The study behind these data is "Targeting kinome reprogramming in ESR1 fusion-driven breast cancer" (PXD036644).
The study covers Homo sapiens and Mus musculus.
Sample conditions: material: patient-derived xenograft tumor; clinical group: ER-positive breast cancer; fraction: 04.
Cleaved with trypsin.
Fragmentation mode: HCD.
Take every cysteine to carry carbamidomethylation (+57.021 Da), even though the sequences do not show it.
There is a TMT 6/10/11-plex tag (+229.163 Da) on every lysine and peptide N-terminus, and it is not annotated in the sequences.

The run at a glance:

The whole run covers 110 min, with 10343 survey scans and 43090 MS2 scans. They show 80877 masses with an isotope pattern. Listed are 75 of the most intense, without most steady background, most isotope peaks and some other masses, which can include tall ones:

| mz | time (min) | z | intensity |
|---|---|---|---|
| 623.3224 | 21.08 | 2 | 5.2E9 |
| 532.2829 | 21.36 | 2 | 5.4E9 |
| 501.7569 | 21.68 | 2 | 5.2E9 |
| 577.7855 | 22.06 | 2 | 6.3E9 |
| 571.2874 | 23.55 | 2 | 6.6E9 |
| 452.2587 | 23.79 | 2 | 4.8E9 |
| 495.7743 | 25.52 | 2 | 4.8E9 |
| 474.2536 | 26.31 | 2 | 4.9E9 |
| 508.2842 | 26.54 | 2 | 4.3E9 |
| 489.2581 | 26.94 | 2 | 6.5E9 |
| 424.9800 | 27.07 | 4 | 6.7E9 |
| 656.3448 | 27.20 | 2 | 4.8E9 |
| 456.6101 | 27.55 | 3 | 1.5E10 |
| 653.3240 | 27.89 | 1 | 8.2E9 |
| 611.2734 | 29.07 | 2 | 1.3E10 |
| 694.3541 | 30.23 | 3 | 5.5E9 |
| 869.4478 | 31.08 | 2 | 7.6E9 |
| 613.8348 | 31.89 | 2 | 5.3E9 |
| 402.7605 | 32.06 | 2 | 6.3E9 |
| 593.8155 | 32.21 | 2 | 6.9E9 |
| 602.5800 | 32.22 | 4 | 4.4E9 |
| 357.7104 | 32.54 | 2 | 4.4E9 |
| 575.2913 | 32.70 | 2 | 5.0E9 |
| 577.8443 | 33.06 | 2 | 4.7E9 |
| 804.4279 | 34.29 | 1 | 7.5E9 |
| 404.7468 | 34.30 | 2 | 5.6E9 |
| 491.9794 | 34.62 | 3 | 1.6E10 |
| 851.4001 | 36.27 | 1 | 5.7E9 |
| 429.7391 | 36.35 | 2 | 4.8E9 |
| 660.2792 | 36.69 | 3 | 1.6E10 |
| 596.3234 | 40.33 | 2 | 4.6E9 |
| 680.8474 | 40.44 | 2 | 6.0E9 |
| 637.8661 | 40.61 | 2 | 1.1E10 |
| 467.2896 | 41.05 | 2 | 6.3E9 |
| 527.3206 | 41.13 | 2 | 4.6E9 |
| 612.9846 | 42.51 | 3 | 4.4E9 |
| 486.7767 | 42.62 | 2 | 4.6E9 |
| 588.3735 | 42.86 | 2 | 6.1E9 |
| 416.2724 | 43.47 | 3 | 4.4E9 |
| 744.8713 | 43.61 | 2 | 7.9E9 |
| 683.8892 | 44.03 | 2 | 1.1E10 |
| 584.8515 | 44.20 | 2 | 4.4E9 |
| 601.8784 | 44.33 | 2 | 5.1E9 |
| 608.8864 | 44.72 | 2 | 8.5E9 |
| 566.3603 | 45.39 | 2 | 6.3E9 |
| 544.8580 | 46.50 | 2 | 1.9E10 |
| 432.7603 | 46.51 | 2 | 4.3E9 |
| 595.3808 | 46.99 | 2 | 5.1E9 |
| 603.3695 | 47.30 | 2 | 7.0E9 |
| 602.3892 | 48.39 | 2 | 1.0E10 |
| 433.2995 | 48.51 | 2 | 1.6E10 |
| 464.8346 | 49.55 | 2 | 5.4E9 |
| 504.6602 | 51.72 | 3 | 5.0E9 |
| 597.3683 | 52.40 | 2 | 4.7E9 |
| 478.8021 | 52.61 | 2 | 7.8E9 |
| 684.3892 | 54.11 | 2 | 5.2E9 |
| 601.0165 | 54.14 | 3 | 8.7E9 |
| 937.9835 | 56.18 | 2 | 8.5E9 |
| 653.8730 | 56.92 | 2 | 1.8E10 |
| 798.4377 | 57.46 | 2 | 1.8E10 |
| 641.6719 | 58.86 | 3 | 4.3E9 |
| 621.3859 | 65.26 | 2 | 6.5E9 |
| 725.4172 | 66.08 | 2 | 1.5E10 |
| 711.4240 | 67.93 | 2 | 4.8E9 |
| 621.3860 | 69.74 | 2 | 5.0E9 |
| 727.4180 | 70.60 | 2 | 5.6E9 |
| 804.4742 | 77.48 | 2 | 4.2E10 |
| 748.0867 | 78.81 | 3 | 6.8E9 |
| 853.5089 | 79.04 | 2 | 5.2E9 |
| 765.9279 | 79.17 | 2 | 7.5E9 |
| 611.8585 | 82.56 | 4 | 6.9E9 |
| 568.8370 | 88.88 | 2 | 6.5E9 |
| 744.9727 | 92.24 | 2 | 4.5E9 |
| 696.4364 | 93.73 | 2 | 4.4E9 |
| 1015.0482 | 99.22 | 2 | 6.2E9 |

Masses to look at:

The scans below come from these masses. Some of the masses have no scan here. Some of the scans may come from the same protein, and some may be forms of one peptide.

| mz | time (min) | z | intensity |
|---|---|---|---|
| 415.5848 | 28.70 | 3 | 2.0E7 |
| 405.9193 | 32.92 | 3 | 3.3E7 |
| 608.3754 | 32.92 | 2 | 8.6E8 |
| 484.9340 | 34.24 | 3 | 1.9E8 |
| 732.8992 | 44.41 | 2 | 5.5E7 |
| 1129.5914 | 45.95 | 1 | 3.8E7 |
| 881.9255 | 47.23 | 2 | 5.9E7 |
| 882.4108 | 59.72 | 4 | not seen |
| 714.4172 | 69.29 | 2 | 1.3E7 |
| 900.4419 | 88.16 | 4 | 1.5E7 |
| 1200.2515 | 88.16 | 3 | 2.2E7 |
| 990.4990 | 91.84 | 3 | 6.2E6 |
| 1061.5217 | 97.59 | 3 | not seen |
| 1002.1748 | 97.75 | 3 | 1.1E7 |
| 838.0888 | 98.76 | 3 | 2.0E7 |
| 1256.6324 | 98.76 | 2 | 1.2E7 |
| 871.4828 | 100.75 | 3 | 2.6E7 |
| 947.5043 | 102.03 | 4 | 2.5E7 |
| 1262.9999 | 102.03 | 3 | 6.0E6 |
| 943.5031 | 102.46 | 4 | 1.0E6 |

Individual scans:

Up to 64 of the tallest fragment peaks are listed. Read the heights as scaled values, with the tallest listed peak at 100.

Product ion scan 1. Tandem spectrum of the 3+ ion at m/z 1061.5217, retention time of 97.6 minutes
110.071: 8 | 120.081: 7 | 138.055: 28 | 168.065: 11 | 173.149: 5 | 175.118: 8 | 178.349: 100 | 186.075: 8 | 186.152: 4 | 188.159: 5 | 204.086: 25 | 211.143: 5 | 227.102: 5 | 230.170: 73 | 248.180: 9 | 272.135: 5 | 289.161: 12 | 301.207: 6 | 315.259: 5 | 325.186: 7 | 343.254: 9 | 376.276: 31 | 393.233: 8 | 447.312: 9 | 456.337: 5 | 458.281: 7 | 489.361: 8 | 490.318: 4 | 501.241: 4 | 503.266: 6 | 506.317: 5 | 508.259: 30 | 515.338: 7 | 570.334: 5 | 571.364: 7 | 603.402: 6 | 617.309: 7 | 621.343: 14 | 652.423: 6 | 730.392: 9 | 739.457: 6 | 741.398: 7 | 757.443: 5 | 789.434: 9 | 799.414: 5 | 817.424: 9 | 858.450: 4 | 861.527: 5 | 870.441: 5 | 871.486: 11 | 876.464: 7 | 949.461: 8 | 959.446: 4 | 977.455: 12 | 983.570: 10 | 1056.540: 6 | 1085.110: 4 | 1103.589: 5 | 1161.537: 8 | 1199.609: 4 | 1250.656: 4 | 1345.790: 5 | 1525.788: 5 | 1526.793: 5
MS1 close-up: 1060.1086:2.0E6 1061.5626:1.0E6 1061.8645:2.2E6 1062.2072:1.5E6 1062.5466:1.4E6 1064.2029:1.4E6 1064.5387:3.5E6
Rank 1: YDLPASINFILN[Glycan:HexNAc2Hex5]K 90%
Fragment matches: 376.276: y1, 490.318: y2, 603.402: y3, 1345.790: y10, 393.233: b1, 508.259: b2, 621.343: b3, 789.434: b5, 876.464: b6, 1103.589: b8, 1250.656: b9, 858.450: b6-H2O, 138.055: oxonium HexNAc fragment, 168.065: oxonium HexNAc-2H2O, 186.075: oxonium HexNAc-H2O, 204.086: oxonium HexNAc, 983.570: Y0^2, 1085.110: Y1^2, 120.081: immonium F, 230.170: cleaved tag

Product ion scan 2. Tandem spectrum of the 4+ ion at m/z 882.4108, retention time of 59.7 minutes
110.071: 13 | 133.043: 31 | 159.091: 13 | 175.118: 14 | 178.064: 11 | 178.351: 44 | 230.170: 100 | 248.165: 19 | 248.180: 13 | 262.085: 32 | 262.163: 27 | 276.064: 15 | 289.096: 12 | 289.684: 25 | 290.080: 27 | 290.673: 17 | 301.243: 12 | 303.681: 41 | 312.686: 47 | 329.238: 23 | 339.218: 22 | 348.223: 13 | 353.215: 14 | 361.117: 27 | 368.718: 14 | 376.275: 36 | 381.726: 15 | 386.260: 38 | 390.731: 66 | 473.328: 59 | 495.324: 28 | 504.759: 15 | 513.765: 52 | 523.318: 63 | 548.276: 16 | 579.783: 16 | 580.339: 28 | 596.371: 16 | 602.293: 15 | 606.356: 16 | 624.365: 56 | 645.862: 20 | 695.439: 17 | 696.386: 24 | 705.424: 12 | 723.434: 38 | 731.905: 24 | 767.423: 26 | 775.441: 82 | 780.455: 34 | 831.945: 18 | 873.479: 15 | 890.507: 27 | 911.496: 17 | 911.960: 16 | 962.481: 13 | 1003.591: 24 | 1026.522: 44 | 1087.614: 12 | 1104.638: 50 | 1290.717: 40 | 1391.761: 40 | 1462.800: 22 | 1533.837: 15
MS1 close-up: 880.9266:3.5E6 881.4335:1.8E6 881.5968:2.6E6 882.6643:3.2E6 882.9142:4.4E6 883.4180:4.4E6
Rank 1: VGHTVGMDCQECTCEAATWTLTCRPK 99%
Fragment matches: 376.275: y1, 473.328: y2, 890.507: y5, 1003.591: y6, 1104.638: y7, 1290.717: y8, 645.862: y8^2, 1391.761: y9, 696.386: y9^2, 1462.800: y10, 731.905: y10^2, 1533.837: y11, 767.423: y11^2, 831.945: y12^2, 911.960: y13^2, 962.481: y14^2, 329.238: b1, 386.260: b2, 523.318: b3, 262.163: b3^2, 624.365: b4, 312.686: b4^2, 723.434: b5, 780.455: b6, 390.731: b6^2, 911.496: b7, 1026.522: b8, 513.765: b8^2, 873.479: y5-NH3, 1087.614: y7-NH3, 606.356: b4-H2O, 303.681: b4-H2O^2, 705.424: b5-H2O, 353.215: b5-H2O^2, 381.726: b6-H2O^2, 504.759: b8-H2O^2, 301.243: a1, 495.324: a3, 596.371: a4, 695.439: a5, 262.085: internal-CT, 276.064: internal-DC, 289.096: internal-CQ, 290.080: internal-EC, 361.117: internal-CEA, 110.071: immonium H, 133.043: immonium C(cam), 159.091: immonium W, 230.170: cleaved tag

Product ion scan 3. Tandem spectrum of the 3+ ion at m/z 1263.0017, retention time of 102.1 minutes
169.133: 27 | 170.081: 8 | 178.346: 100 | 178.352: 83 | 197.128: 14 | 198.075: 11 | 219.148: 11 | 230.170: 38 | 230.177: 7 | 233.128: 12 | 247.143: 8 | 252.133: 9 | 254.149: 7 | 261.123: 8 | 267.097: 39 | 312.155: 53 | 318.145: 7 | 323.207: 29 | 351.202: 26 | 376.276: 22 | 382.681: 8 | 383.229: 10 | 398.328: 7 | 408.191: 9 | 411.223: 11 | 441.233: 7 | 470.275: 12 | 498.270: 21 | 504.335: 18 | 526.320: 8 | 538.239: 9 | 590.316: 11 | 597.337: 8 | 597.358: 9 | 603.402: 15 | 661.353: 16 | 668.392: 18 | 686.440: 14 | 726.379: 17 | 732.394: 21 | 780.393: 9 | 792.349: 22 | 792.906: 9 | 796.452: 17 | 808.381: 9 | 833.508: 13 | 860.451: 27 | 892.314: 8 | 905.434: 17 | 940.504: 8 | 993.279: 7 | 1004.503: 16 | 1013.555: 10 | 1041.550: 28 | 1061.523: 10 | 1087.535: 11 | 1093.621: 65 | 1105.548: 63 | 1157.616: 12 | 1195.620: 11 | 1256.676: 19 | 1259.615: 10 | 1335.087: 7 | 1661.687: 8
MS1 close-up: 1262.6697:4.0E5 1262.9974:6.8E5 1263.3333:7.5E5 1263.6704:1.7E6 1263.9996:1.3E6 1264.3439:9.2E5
Rank 1: AAM[Oxidation]AAAQSGTPGPVFVELPVDVLYPYFM[Oxidation]VQK 90%
Fragment matches: 376.276: y1, 504.335: y2, 603.402: y3, 1157.616: y7, 590.316: b4, 661.353: b5, 732.394: b6, 860.451: b7, 1004.503: b9, 1105.548: b10, 1259.615: b12, 686.440: y4-CH4SO, 833.508: y5-CH4SO, 1093.621: y7-CH4SO, 526.320: b4-CH4SO, 597.358: b5-CH4SO, 668.392: b6-CH4SO, 796.452: b7-CH4SO, 940.504: b9-CH4SO, 1041.550: b10-CH4SO, 1087.535: b10-H2O, 1195.620: b12-CH4SO, 252.133: internal-PGP, 254.149: internal-GPV, 312.155: internal-PVD, 351.202: internal-PGPV, 408.191: internal-PYF, 411.223: internal-PVDV, 498.270: internal-PGPVF, 597.337: internal-PGPVFV, 230.170: cleaved tag

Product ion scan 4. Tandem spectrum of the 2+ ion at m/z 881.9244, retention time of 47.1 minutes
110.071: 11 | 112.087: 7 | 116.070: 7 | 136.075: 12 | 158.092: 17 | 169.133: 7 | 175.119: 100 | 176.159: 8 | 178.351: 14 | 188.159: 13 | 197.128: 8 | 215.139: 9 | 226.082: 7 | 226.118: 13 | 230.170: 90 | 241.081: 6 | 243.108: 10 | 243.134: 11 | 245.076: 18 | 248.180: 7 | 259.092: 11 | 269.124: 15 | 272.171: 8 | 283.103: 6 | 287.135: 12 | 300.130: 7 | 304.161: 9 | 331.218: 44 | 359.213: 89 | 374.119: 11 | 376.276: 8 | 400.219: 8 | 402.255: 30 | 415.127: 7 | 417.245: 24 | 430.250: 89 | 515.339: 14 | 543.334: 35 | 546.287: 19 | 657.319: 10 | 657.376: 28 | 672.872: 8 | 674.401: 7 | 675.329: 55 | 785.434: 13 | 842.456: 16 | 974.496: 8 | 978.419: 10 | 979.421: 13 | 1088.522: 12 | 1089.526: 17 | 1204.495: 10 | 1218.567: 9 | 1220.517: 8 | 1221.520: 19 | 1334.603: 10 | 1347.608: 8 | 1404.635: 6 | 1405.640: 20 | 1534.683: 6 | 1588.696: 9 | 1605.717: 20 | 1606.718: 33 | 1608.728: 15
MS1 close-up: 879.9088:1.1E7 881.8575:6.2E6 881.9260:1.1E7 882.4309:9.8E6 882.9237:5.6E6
Rank 1: EAINQGMDEELER 99%
Fragment matches: 175.119: y1, 304.161: y2, 417.245: y3, 546.287: y4, 675.329: y5, 978.419: y8, 1220.517: y10, 1404.635: y12, 359.213: b1, 430.250: b2, 543.334: b3, 657.376: b4, 785.434: b5, 842.456: b6, 1088.522: b8, 158.092: y1-NH3, 287.135: y2-NH3, 400.219: y3-NH3, 657.319: y5-H2O, 331.218: a1, 402.255: a2, 515.339: a3, 215.139: internal-EL-CO, 241.081: internal-EE-H2O, 243.108: internal-NQ, 243.134: internal-EL, 245.076: internal-DE, 259.092: internal-EE, 300.130: internal-NQG, 374.119: internal-DEE, 112.087: immonium R-NH3, 230.170: cleaved tag

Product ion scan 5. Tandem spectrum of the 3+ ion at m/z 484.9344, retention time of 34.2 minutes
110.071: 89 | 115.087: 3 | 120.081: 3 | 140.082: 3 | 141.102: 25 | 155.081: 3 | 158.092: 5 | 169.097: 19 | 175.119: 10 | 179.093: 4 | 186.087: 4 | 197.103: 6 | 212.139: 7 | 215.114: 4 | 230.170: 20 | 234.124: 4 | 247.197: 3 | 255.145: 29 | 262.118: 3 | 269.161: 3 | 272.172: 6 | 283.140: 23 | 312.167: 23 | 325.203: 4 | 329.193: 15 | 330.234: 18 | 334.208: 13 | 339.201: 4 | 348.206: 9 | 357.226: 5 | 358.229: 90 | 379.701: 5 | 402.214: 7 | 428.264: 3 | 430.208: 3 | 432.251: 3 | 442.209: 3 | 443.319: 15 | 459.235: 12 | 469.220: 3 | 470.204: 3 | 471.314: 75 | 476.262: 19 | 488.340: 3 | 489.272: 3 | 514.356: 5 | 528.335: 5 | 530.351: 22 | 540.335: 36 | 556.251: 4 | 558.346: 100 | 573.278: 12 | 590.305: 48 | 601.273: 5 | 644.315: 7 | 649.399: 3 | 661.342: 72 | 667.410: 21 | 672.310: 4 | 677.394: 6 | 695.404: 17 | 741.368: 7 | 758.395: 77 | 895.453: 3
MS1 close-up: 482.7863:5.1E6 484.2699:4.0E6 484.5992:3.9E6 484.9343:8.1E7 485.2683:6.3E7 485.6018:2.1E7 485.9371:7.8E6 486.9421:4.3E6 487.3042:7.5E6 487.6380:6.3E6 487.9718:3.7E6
Rank 1: QLSHPANFGPR 99%
Fragment matches: 175.119: y1, 272.172: y2, 329.193: y3, 476.262: y4, 590.305: y5, 661.342: y6, 758.395: y7, 379.701: y7^2, 895.453: y8, 358.229: b1, 471.314: b2, 558.346: b3, 695.404: b4, 348.206: b4^2, 432.251: b6^2, 489.272: b7^2, 158.092: y1-NH3, 255.145: y2-NH3, 312.167: y3-NH3, 459.235: y4-NH3, 573.278: y5-NH3, 644.315: y6-NH3, 741.368: y7-NH3, 540.335: b3-H2O, 677.394: b4-H2O, 339.201: b4-H2O^2, 330.234: a1, 443.319: a2, 530.351: a3, 667.410: a4, 141.102: internal-PA-CO, 155.081: internal-GP, 169.097: internal-PA, 186.087: internal-AN, 234.124: internal-NF-CO, 262.118: internal-NF, 283.140: internal-PAN, 430.208: internal-PANF, 110.071: immonium H, 120.081: immonium F, 230.170: cleaved tag

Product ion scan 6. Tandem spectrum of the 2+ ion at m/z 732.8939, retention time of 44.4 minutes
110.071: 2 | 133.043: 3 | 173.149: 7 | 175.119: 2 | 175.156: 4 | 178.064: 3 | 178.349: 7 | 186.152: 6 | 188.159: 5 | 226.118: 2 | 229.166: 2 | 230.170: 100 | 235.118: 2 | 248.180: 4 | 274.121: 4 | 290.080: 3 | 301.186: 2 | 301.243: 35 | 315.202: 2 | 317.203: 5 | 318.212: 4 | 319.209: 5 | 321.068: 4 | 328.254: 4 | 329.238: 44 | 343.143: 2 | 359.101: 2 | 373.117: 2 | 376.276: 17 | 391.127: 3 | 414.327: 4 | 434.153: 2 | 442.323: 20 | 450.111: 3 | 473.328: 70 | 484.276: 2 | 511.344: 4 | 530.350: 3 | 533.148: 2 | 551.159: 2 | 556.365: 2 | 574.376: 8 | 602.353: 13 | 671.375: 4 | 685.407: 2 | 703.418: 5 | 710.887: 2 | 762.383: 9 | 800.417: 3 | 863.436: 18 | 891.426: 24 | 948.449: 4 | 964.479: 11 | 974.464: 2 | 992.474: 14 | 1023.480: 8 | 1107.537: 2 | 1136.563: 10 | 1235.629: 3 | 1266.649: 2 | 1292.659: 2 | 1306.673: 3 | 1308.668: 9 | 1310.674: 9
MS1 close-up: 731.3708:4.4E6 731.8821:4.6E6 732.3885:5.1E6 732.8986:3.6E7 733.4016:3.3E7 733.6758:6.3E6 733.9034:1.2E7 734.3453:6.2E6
Rank 1: VLCCETPK 90%
Fragment matches: 376.276: y1, 473.328: y2, 574.376: y3, 703.418: y4, 1023.480: y6, 1136.563: y7, 329.238: b1, 442.323: b2, 602.353: b3, 762.383: b4, 891.426: b5, 992.474: b6, 556.365: y3-H2O, 685.407: y4-H2O, 974.464: b6-H2O, 301.243: a1, 414.327: a2, 863.436: a5, 964.479: a6, 274.121: internal-LC, 290.080: internal-CE, 321.068: internal-CC, 373.117: internal-CET-H2O, 391.127: internal-CET, 434.153: internal-LCC, 450.111: internal-CCE, 551.159: internal-CCET, 133.043: immonium C(cam), 230.170: cleaved tag

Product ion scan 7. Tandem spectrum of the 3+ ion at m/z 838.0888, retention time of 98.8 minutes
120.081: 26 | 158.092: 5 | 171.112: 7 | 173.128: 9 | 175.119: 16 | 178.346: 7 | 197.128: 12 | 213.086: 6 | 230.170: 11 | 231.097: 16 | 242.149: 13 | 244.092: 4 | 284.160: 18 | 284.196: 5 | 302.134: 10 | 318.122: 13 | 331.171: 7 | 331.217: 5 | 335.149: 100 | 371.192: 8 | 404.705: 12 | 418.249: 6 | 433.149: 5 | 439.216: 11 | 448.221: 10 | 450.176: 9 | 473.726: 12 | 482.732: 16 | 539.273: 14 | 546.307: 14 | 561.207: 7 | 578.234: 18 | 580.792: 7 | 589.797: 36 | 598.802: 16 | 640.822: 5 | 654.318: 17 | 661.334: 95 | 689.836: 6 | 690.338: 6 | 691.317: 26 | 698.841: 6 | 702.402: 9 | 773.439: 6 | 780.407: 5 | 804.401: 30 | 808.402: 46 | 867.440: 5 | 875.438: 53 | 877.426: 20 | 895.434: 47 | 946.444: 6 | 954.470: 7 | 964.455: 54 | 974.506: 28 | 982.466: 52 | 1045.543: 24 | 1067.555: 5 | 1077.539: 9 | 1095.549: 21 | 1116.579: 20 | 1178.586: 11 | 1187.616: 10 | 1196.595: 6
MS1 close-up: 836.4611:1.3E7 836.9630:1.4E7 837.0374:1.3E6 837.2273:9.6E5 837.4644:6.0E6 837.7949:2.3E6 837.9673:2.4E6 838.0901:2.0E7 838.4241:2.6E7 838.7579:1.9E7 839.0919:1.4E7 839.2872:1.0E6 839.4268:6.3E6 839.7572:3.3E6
Rank 1: TSQDFSSLTEAAAVALIQDCR 99%
Fragment matches: 175.119: y1, 335.149: y2, 450.176: y3, 578.234: y4, 691.317: y5, 804.401: y6, 875.438: y7, 974.506: y8, 1045.543: y9, 1116.579: y10, 1187.616: y11, 331.217: b1, 418.249: b2, 546.307: b3, 661.334: b4, 808.402: b5, 895.434: b6, 982.466: b7, 1095.549: b8, 1196.595: b9, 158.092: y1-NH3, 318.122: y2-NH3, 433.149: y3-NH3, 561.207: y4-NH3, 877.426: b6-H2O, 964.455: b7-H2O, 1077.539: b8-H2O, 1178.586: b9-H2O, 780.407: a5, 867.440: a6, 954.470: a7, 1067.555: a8, 171.112: internal-AV, 213.086: internal-TE-H2O, 231.097: internal-TE, 242.149: internal-IQ, 244.092: internal-QD, 284.196: internal-VAL, 302.134: internal-TEA, 120.081: immonium F, 230.170: cleaved tag

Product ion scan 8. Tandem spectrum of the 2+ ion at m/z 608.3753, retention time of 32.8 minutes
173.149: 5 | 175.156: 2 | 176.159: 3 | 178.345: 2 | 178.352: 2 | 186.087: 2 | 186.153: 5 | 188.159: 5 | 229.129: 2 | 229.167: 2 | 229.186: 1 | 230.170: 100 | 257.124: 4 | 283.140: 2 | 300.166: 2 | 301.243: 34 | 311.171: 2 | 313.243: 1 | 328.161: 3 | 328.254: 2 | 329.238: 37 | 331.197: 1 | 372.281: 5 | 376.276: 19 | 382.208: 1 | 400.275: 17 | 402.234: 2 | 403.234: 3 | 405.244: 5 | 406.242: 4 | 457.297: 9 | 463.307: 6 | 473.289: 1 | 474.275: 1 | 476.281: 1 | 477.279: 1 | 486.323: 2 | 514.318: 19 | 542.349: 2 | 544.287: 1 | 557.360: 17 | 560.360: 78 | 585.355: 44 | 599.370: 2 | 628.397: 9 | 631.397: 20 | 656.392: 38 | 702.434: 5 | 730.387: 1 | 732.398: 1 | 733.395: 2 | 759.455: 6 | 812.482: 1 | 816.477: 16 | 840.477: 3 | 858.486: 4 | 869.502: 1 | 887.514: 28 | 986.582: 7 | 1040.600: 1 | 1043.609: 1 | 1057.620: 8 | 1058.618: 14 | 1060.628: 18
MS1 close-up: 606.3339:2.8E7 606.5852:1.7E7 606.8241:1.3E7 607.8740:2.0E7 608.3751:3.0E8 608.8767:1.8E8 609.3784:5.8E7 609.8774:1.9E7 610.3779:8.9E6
Rank 1: VAGGAAPSK 90%
Fragment matches: 376.276: y1, 463.307: y2, 560.360: y3, 631.397: y4, 702.434: y5, 759.455: y6, 816.477: y7, 887.514: y8, 329.238: b1, 400.275: b2, 457.297: b3, 514.318: b4, 585.355: b5, 656.392: b6, 840.477: b8, 542.349: y3-H2O, 869.502: y8-H2O, 301.243: a1, 372.281: a2, 486.323: a4, 557.360: a5, 628.397: a6, 812.482: a8, 599.370: p-H2O^2, 186.087: internal-AGG, 257.124: internal-AGGA, 230.170: cleaved tag

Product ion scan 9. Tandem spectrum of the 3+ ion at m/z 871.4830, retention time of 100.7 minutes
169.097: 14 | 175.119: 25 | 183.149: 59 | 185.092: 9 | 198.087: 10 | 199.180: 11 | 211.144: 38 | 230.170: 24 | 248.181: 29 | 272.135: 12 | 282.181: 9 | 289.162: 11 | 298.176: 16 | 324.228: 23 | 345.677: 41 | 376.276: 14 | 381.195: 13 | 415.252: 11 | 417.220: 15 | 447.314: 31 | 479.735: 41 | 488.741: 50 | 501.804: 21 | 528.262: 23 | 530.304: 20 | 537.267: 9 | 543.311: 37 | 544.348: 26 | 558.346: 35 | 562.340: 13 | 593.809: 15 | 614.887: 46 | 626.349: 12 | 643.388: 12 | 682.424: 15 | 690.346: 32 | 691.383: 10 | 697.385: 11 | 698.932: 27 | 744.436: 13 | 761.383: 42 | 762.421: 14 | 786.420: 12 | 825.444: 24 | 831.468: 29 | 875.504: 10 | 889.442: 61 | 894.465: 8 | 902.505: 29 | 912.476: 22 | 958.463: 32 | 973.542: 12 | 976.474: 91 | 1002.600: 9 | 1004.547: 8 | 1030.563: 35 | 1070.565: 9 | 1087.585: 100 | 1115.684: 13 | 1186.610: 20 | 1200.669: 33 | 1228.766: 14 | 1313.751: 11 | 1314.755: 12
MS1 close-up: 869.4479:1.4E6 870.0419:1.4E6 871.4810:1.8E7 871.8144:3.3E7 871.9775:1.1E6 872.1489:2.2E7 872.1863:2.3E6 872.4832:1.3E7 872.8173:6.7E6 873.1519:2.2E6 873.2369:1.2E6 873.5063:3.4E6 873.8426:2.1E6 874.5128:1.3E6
Rank 1: NAQM[Oxidation]AQSPILLLGGAASTLLQNR 99%
Fragment matches: 175.119: y1, 289.162: y2, 417.220: y3, 530.304: y4, 643.388: y5, 744.436: y6, 831.468: y7, 902.505: y8, 973.542: y9, 1030.563: y10, 1087.585: y11, 1200.669: y12, 1313.751: y13, 415.252: b2, 543.311: b3, 690.346: b4, 761.383: b5, 889.442: b6, 976.474: b7, 1186.610: b9, 272.135: y2-NH3, 1070.565: y11-NH3, 626.349: b4-CH4SO, 697.385: b5-CH4SO, 825.444: b6-CH4SO, 912.476: b7-CH4SO, 958.463: b7-H2O, 183.149: internal-PI-CO, 185.092: internal-SP, 211.144: internal-PI, 298.176: internal-SPI, 324.228: internal-PIL, 230.170: cleaved tag, 1314.755: y13 M+1

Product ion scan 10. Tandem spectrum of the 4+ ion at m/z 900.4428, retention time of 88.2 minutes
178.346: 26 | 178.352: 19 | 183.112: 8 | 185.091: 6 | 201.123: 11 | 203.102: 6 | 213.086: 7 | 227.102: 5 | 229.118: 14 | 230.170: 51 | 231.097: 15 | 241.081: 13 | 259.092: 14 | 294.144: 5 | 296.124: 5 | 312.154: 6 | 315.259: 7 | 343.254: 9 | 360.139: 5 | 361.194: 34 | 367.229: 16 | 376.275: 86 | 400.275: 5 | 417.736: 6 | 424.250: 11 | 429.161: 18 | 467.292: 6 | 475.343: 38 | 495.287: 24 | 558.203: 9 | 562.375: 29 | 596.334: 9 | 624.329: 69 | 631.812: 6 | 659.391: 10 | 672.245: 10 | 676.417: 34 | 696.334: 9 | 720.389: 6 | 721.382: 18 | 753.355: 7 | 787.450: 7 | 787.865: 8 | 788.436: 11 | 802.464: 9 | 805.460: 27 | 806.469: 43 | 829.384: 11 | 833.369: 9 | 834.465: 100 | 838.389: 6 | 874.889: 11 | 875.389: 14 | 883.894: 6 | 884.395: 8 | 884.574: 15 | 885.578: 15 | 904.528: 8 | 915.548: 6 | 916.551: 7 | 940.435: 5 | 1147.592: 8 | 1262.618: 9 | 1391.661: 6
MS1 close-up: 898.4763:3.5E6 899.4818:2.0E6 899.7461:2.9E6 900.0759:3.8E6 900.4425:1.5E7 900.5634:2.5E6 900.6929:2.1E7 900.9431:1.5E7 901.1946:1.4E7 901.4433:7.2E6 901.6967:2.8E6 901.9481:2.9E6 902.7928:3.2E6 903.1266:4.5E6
Rank 1: HGAEPLPSEDENCTLVEVTEEEVENSVK 99%
Fragment matches: 376.275: y1, 475.343: y2, 562.375: y3, 676.417: y4, 805.460: y5, 904.528: y6, 367.229: b1, 424.250: b2, 495.287: b3, 624.329: b4, 721.382: b5, 361.194: b5^2, 834.465: b6, 417.736: b6^2, 1147.592: b9, 1262.618: b10, 631.812: b10^2, 1391.661: b11, 696.334: b11^2, 753.355: b12^2, 833.369: b13^2, 883.894: b14^2, 940.435: b15^2, 659.391: y4-NH3, 787.450: y5-H2O, 788.436: y5-NH3, 874.889: b14-H2O^2, 875.389: b14-NH3^2, 467.292: a3, 596.334: a4, 806.469: a6, 183.112: internal-VT-H2O, 185.091: internal-PS, 201.123: internal-VT, 203.102: internal-TE-CO, 213.086: internal-TE-H2O, 227.102: internal-EP, 229.118: internal-VE, 231.097: internal-TE, 241.081: internal-EE-H2O, 259.092: internal-EE, 360.139: internal-TEE, 429.161: internal-PSED, 558.203: internal-PSEDE, 672.245: internal-PSEDEN, 230.170: cleaved tag, 884.395: b14^2 M+1

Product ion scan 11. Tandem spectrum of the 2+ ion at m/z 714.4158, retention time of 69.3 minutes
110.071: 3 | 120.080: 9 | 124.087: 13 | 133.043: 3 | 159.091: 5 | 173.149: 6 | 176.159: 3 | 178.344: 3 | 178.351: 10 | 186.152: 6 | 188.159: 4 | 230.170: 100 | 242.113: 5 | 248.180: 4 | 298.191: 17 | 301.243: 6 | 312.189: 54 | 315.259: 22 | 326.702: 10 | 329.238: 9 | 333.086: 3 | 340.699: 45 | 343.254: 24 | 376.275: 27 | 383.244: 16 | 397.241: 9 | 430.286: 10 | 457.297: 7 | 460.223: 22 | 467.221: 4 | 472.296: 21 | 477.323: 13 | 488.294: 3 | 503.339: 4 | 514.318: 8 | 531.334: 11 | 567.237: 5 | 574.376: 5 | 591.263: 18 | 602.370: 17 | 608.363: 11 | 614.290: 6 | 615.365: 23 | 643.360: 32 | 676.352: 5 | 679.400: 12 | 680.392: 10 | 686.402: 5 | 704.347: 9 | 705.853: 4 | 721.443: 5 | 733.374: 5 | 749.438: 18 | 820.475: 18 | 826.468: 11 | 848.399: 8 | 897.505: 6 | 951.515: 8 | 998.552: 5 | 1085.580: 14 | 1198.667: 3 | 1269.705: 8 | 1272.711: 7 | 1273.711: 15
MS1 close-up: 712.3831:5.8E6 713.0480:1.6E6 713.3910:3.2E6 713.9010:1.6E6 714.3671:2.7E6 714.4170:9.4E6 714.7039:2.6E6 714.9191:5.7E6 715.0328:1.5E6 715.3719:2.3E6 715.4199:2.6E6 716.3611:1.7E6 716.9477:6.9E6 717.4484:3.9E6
Rank 1: ISTAFAMTK 99%
Fragment matches: 376.275: y1, 477.323: y2, 608.363: y3, 679.400: y4, 826.468: y5, 897.505: y6, 998.552: y7, 1085.580: y8, 343.254: b1, 430.286: b2, 531.334: b3, 602.370: b4, 749.438: b5, 820.475: b6, 951.515: b7, 315.259: a1, 503.339: a3, 574.376: a4, 721.443: a5, 120.080: immonium F, 230.170: cleaved tag

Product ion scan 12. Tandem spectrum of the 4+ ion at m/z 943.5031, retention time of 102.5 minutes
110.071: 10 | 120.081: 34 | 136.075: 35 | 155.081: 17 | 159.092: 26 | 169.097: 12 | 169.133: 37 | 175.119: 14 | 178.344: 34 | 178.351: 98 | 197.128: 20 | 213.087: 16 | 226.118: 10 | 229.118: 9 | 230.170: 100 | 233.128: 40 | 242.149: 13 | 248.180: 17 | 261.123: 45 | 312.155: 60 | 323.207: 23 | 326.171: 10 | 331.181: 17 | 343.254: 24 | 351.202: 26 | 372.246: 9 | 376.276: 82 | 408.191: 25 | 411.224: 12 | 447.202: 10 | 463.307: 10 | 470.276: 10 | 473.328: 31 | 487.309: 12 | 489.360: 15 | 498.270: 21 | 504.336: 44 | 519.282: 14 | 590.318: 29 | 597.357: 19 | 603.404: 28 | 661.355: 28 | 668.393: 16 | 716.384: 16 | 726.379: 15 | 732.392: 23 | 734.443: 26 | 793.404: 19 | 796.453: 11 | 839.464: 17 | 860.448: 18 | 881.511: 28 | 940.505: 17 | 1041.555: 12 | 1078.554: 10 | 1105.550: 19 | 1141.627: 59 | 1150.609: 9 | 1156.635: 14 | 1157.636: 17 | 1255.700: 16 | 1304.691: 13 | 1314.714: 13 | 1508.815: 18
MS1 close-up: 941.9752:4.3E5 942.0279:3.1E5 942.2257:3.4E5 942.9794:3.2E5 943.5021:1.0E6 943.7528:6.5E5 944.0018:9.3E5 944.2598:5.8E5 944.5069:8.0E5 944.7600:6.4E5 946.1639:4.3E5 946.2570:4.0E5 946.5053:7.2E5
Compared with scan 3, this peptide measures about 16.00 Da lighter. Shared peaks include scan 3's b4, b5, b6, b7, b10, y1, y2 and y3. Shifted by that mass: scan 3's y7 to 1141.627.
Rank 1: AAM[Oxidation]AAAQSGTPGPVFVELPVDVLYPYFMVQK 90%
Fragment matches: 376.276: y1, 504.336: y2, 603.404: y3, 734.443: y4, 881.511: y5, 1141.627: y7, 1304.691: y8, 372.246: b2, 519.282: b3, 590.318: b4, 661.355: b5, 732.392: b6, 860.448: b7, 1105.550: b10, 487.309: y2-NH3, 597.357: b5-CH4SO, 668.393: b6-CH4SO, 796.453: b7-CH4SO, 940.505: b9-CH4SO, 1041.555: b10-CH4SO, 312.155: internal-PVD, 351.202: internal-PGPV, 408.191: internal-PYF, 411.224: internal-PVDV, 498.270: internal-PGPVF, 120.081: immonium F, 136.075: immonium Y, 230.170: cleaved tag

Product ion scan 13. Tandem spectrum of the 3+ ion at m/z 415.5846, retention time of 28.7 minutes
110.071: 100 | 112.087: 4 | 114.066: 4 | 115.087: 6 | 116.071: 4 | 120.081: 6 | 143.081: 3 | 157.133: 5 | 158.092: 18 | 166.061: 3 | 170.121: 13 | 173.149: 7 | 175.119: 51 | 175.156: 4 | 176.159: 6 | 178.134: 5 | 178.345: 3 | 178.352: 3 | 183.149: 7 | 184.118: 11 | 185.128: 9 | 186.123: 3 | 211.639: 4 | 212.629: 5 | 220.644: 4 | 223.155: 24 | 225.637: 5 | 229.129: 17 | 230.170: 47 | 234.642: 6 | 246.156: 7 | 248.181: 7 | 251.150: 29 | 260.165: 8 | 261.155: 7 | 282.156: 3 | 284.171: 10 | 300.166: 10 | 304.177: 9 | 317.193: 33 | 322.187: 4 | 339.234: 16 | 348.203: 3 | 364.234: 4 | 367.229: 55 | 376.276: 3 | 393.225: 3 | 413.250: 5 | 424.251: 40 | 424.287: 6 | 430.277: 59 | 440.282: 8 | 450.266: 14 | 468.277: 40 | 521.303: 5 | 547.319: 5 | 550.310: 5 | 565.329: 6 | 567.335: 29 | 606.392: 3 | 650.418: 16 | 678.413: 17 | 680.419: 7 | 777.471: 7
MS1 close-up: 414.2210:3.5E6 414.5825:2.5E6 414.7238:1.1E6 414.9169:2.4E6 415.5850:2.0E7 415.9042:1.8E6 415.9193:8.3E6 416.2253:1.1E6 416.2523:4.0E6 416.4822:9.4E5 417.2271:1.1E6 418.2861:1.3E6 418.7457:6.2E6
Rank 1: HTPLHIAAR 70% / HTPLHLAAR 25%
These differ only by I and L, which have the same mass.
Fragment matches, assuming the first: 175.119: y1, 246.156: y2, 317.193: y3, 430.277: y4, 567.335: y5, 284.171: y5^2, 680.419: y6, 777.471: y7, 367.229: b1, 184.118: b1^2, 468.277: b2, 234.642: b2^2, 565.329: b3, 678.413: b4, 158.092: y1-NH3, 229.129: y2-NH3, 300.166: y3-NH3, 413.250: y4-NH3, 550.310: y5-NH3, 450.266: b2-H2O, 225.637: b2-H2O^2, 547.319: b3-H2O, 339.234: a1, 440.282: a2, 650.418: a4, 115.087: internal-AA-CO, 143.081: internal-AA, 157.133: internal-IA-CO, 185.128: internal-IA, 223.155: internal-LH-CO, 251.150: internal-LH, 322.187: internal-HIA, 348.203: internal-PLH, 364.234: internal-LHI, 393.225: internal-HIAA, 110.071: immonium H, 112.087: immonium R-NH3, 230.170: cleaved tag

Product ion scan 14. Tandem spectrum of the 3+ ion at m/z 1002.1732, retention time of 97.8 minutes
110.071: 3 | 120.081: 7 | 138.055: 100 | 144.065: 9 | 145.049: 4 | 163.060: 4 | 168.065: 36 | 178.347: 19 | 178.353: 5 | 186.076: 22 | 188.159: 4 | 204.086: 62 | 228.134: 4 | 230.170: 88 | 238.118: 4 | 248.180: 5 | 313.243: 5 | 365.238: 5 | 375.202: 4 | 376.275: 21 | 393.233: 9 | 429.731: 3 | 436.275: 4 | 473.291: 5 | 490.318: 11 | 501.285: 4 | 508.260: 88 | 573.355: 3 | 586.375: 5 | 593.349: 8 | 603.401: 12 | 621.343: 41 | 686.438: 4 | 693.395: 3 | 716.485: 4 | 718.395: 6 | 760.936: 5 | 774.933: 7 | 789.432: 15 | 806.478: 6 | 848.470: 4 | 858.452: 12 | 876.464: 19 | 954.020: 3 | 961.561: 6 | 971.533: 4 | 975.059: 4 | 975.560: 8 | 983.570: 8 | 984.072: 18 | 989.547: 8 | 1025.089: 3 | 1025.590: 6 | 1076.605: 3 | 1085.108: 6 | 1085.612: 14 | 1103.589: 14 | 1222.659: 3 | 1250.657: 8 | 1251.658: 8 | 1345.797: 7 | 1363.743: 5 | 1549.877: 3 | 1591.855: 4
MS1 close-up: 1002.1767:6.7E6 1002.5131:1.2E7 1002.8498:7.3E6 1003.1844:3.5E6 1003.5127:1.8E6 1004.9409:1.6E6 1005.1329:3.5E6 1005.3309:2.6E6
Rank 1: YDLPASINFILNK, glycosylated (about 1038 Da of glycan, composition uncertain) 90%
Fragment matches: 376.275: y1, 490.318: y2, 603.401: y3, 716.485: y4, 1345.797: y10, 393.233: b1, 508.260: b2, 621.343: b3, 718.395: b4, 789.432: b5, 876.464: b6, 989.547: b7, 1103.589: b8, 1250.657: b9, 1363.743: b10, 473.291: y2-NH3, 586.375: y3-NH3, 858.452: b6-H2O, 971.533: b7-H2O, 365.238: a1, 593.349: a3, 848.470: a6, 1222.659: a9, 138.055: oxonium HexNAc fragment, 144.065: oxonium HexNAc fragment, 168.065: oxonium HexNAc-2H2O, 186.076: oxonium HexNAc-H2O, 204.086: oxonium HexNAc, 983.570: Y0^2, 1085.108: Y1^2, 228.134: internal-IN, 375.202: internal-INF, 120.081: immonium F, 230.170: cleaved tag, 984.072: Y0^2 M+1, 1251.658: b9 M+1

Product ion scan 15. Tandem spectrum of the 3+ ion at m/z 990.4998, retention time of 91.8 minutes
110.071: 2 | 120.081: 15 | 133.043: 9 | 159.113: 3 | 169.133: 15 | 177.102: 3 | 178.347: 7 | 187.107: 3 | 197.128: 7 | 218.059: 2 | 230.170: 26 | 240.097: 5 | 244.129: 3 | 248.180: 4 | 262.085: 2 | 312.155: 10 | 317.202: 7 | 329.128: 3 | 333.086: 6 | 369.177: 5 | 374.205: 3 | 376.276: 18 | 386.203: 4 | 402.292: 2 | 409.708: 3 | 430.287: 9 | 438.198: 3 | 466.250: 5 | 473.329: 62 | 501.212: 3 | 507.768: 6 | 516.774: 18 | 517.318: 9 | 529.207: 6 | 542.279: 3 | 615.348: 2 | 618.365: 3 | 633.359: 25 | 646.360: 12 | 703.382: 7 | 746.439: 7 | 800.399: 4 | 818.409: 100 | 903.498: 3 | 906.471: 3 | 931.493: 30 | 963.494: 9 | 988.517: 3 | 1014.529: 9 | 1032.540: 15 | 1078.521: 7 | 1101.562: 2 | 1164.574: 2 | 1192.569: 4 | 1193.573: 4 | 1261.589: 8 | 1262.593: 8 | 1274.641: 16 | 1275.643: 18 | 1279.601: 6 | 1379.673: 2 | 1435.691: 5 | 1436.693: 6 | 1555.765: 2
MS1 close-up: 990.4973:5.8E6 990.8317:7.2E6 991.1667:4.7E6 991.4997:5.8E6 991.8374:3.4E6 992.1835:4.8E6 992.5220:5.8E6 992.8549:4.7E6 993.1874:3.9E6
Rank 1: SLSEGDITCSVGFIPVDGCICPK 99%
Fragment matches: 376.276: y1, 473.329: y2, 633.359: y3, 746.439: y4, 906.471: y5, 963.494: y6, 1078.521: y7, 1274.641: y9, 317.202: b1, 430.287: b2, 517.318: b3, 646.360: b4, 703.382: b5, 818.409: b6, 931.493: b7, 1032.540: b8, 1192.569: b9, 1279.601: b10, 1435.691: b12, 615.348: y3-H2O, 800.399: b6-H2O, 1014.529: b8-H2O, 1261.589: b10-H2O, 402.292: a2, 618.365: a4, 903.498: a7, 1164.574: a9, 159.113: internal-SV-CO, 169.133: internal-PV-CO, 187.107: internal-SV, 197.128: internal-PV, 218.059: internal-GC, 244.129: internal-SVG, 262.085: internal-TC, 312.155: internal-PVD, 333.086: internal-DGC, 369.177: internal-PVDG, 529.207: internal-PVDGC, 120.081: immonium F, 133.043: immonium C(cam), 230.170: cleaved tag, 1193.573: b9 M+1, 1262.593: b10-H2O M+1, 1275.643: y9 M+1, 1436.693: b12 M+1

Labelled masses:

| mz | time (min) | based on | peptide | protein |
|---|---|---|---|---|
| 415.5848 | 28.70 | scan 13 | HTPLHIAAR (I or L uncertain) | ANK1 (or a close relative) |
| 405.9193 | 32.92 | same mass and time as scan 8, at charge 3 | VAGGAAPSK | - |
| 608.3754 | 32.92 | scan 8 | VAGGAAPSK | - |
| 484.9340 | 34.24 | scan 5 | QLSHPANFGPR | MRPS25 |
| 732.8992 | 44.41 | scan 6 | VLCCETPK | MUC5AC |
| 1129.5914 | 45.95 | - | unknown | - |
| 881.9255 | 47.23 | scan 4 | EAINQGMDEELER | Pdhb |
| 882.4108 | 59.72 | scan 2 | VGHTVGMDCQECTCEAATWTLTCRPK | MUC5AC |
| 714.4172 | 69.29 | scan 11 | ISTAFAMTK | Serpinc1 |
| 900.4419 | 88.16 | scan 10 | HGAEPLPSEDENCTLVEVTEEEVENSVK | CAMKK2 |
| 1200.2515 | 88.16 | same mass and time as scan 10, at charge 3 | HGAEPLPSEDENCTLVEVTEEEVENSVK | CAMKK2 |
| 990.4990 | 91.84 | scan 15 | SLSEGDITCSVGFIPVDGCICPK | MUC5AC |
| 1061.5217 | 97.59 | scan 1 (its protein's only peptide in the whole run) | YDLPASINFILN[Glycan:HexNAc2Hex5]K | LIPA (rests on one peptide) |
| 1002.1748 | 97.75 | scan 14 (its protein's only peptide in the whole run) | YDLPASINFILNK plus an N-glycan near 1038 Da; its composition is open | LIPA (rests on one peptide) |
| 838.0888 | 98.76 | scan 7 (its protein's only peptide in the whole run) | TSQDFSSLTEAAAVALIQDCR | GDPGP1 (rests on one peptide) |
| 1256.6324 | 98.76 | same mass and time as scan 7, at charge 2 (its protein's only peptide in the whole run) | TSQDFSSLTEAAAVALIQDCR | GDPGP1 (rests on one peptide) |
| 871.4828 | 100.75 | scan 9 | NAQM[Oxidation]AQSPILLLGGAASTLLQNR | ILVBL |
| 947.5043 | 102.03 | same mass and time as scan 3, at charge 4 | AAM[Oxidation]AAAQSGTPGPVFVELPVDVLYPYFM[Oxidation]VQK | ILVBL |
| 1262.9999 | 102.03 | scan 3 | AAM[Oxidation]AAAQSGTPGPVFVELPVDVLYPYFM[Oxidation]VQK | ILVBL |
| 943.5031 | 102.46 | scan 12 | AAM[Oxidation]AAAQSGTPGPVFVELPVDVLYPYFMVQK | ILVBL |

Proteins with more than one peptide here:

- Scans 2, 6 and 15: 3 peptides of Mucin-5AC (MUC5AC, P98088, Homo sapiens). These scans cover residues 723-745, 2211-2218 and 5288-5313 of its 5654 residues.
- Scans 3, 9 and 12: 2 peptides of 2-hydroxyacyl-CoA lyase 2 (ILVBL, A1L0T0, Homo sapiens). These scans cover residues 135-157 and 191-221 of its 632 residues.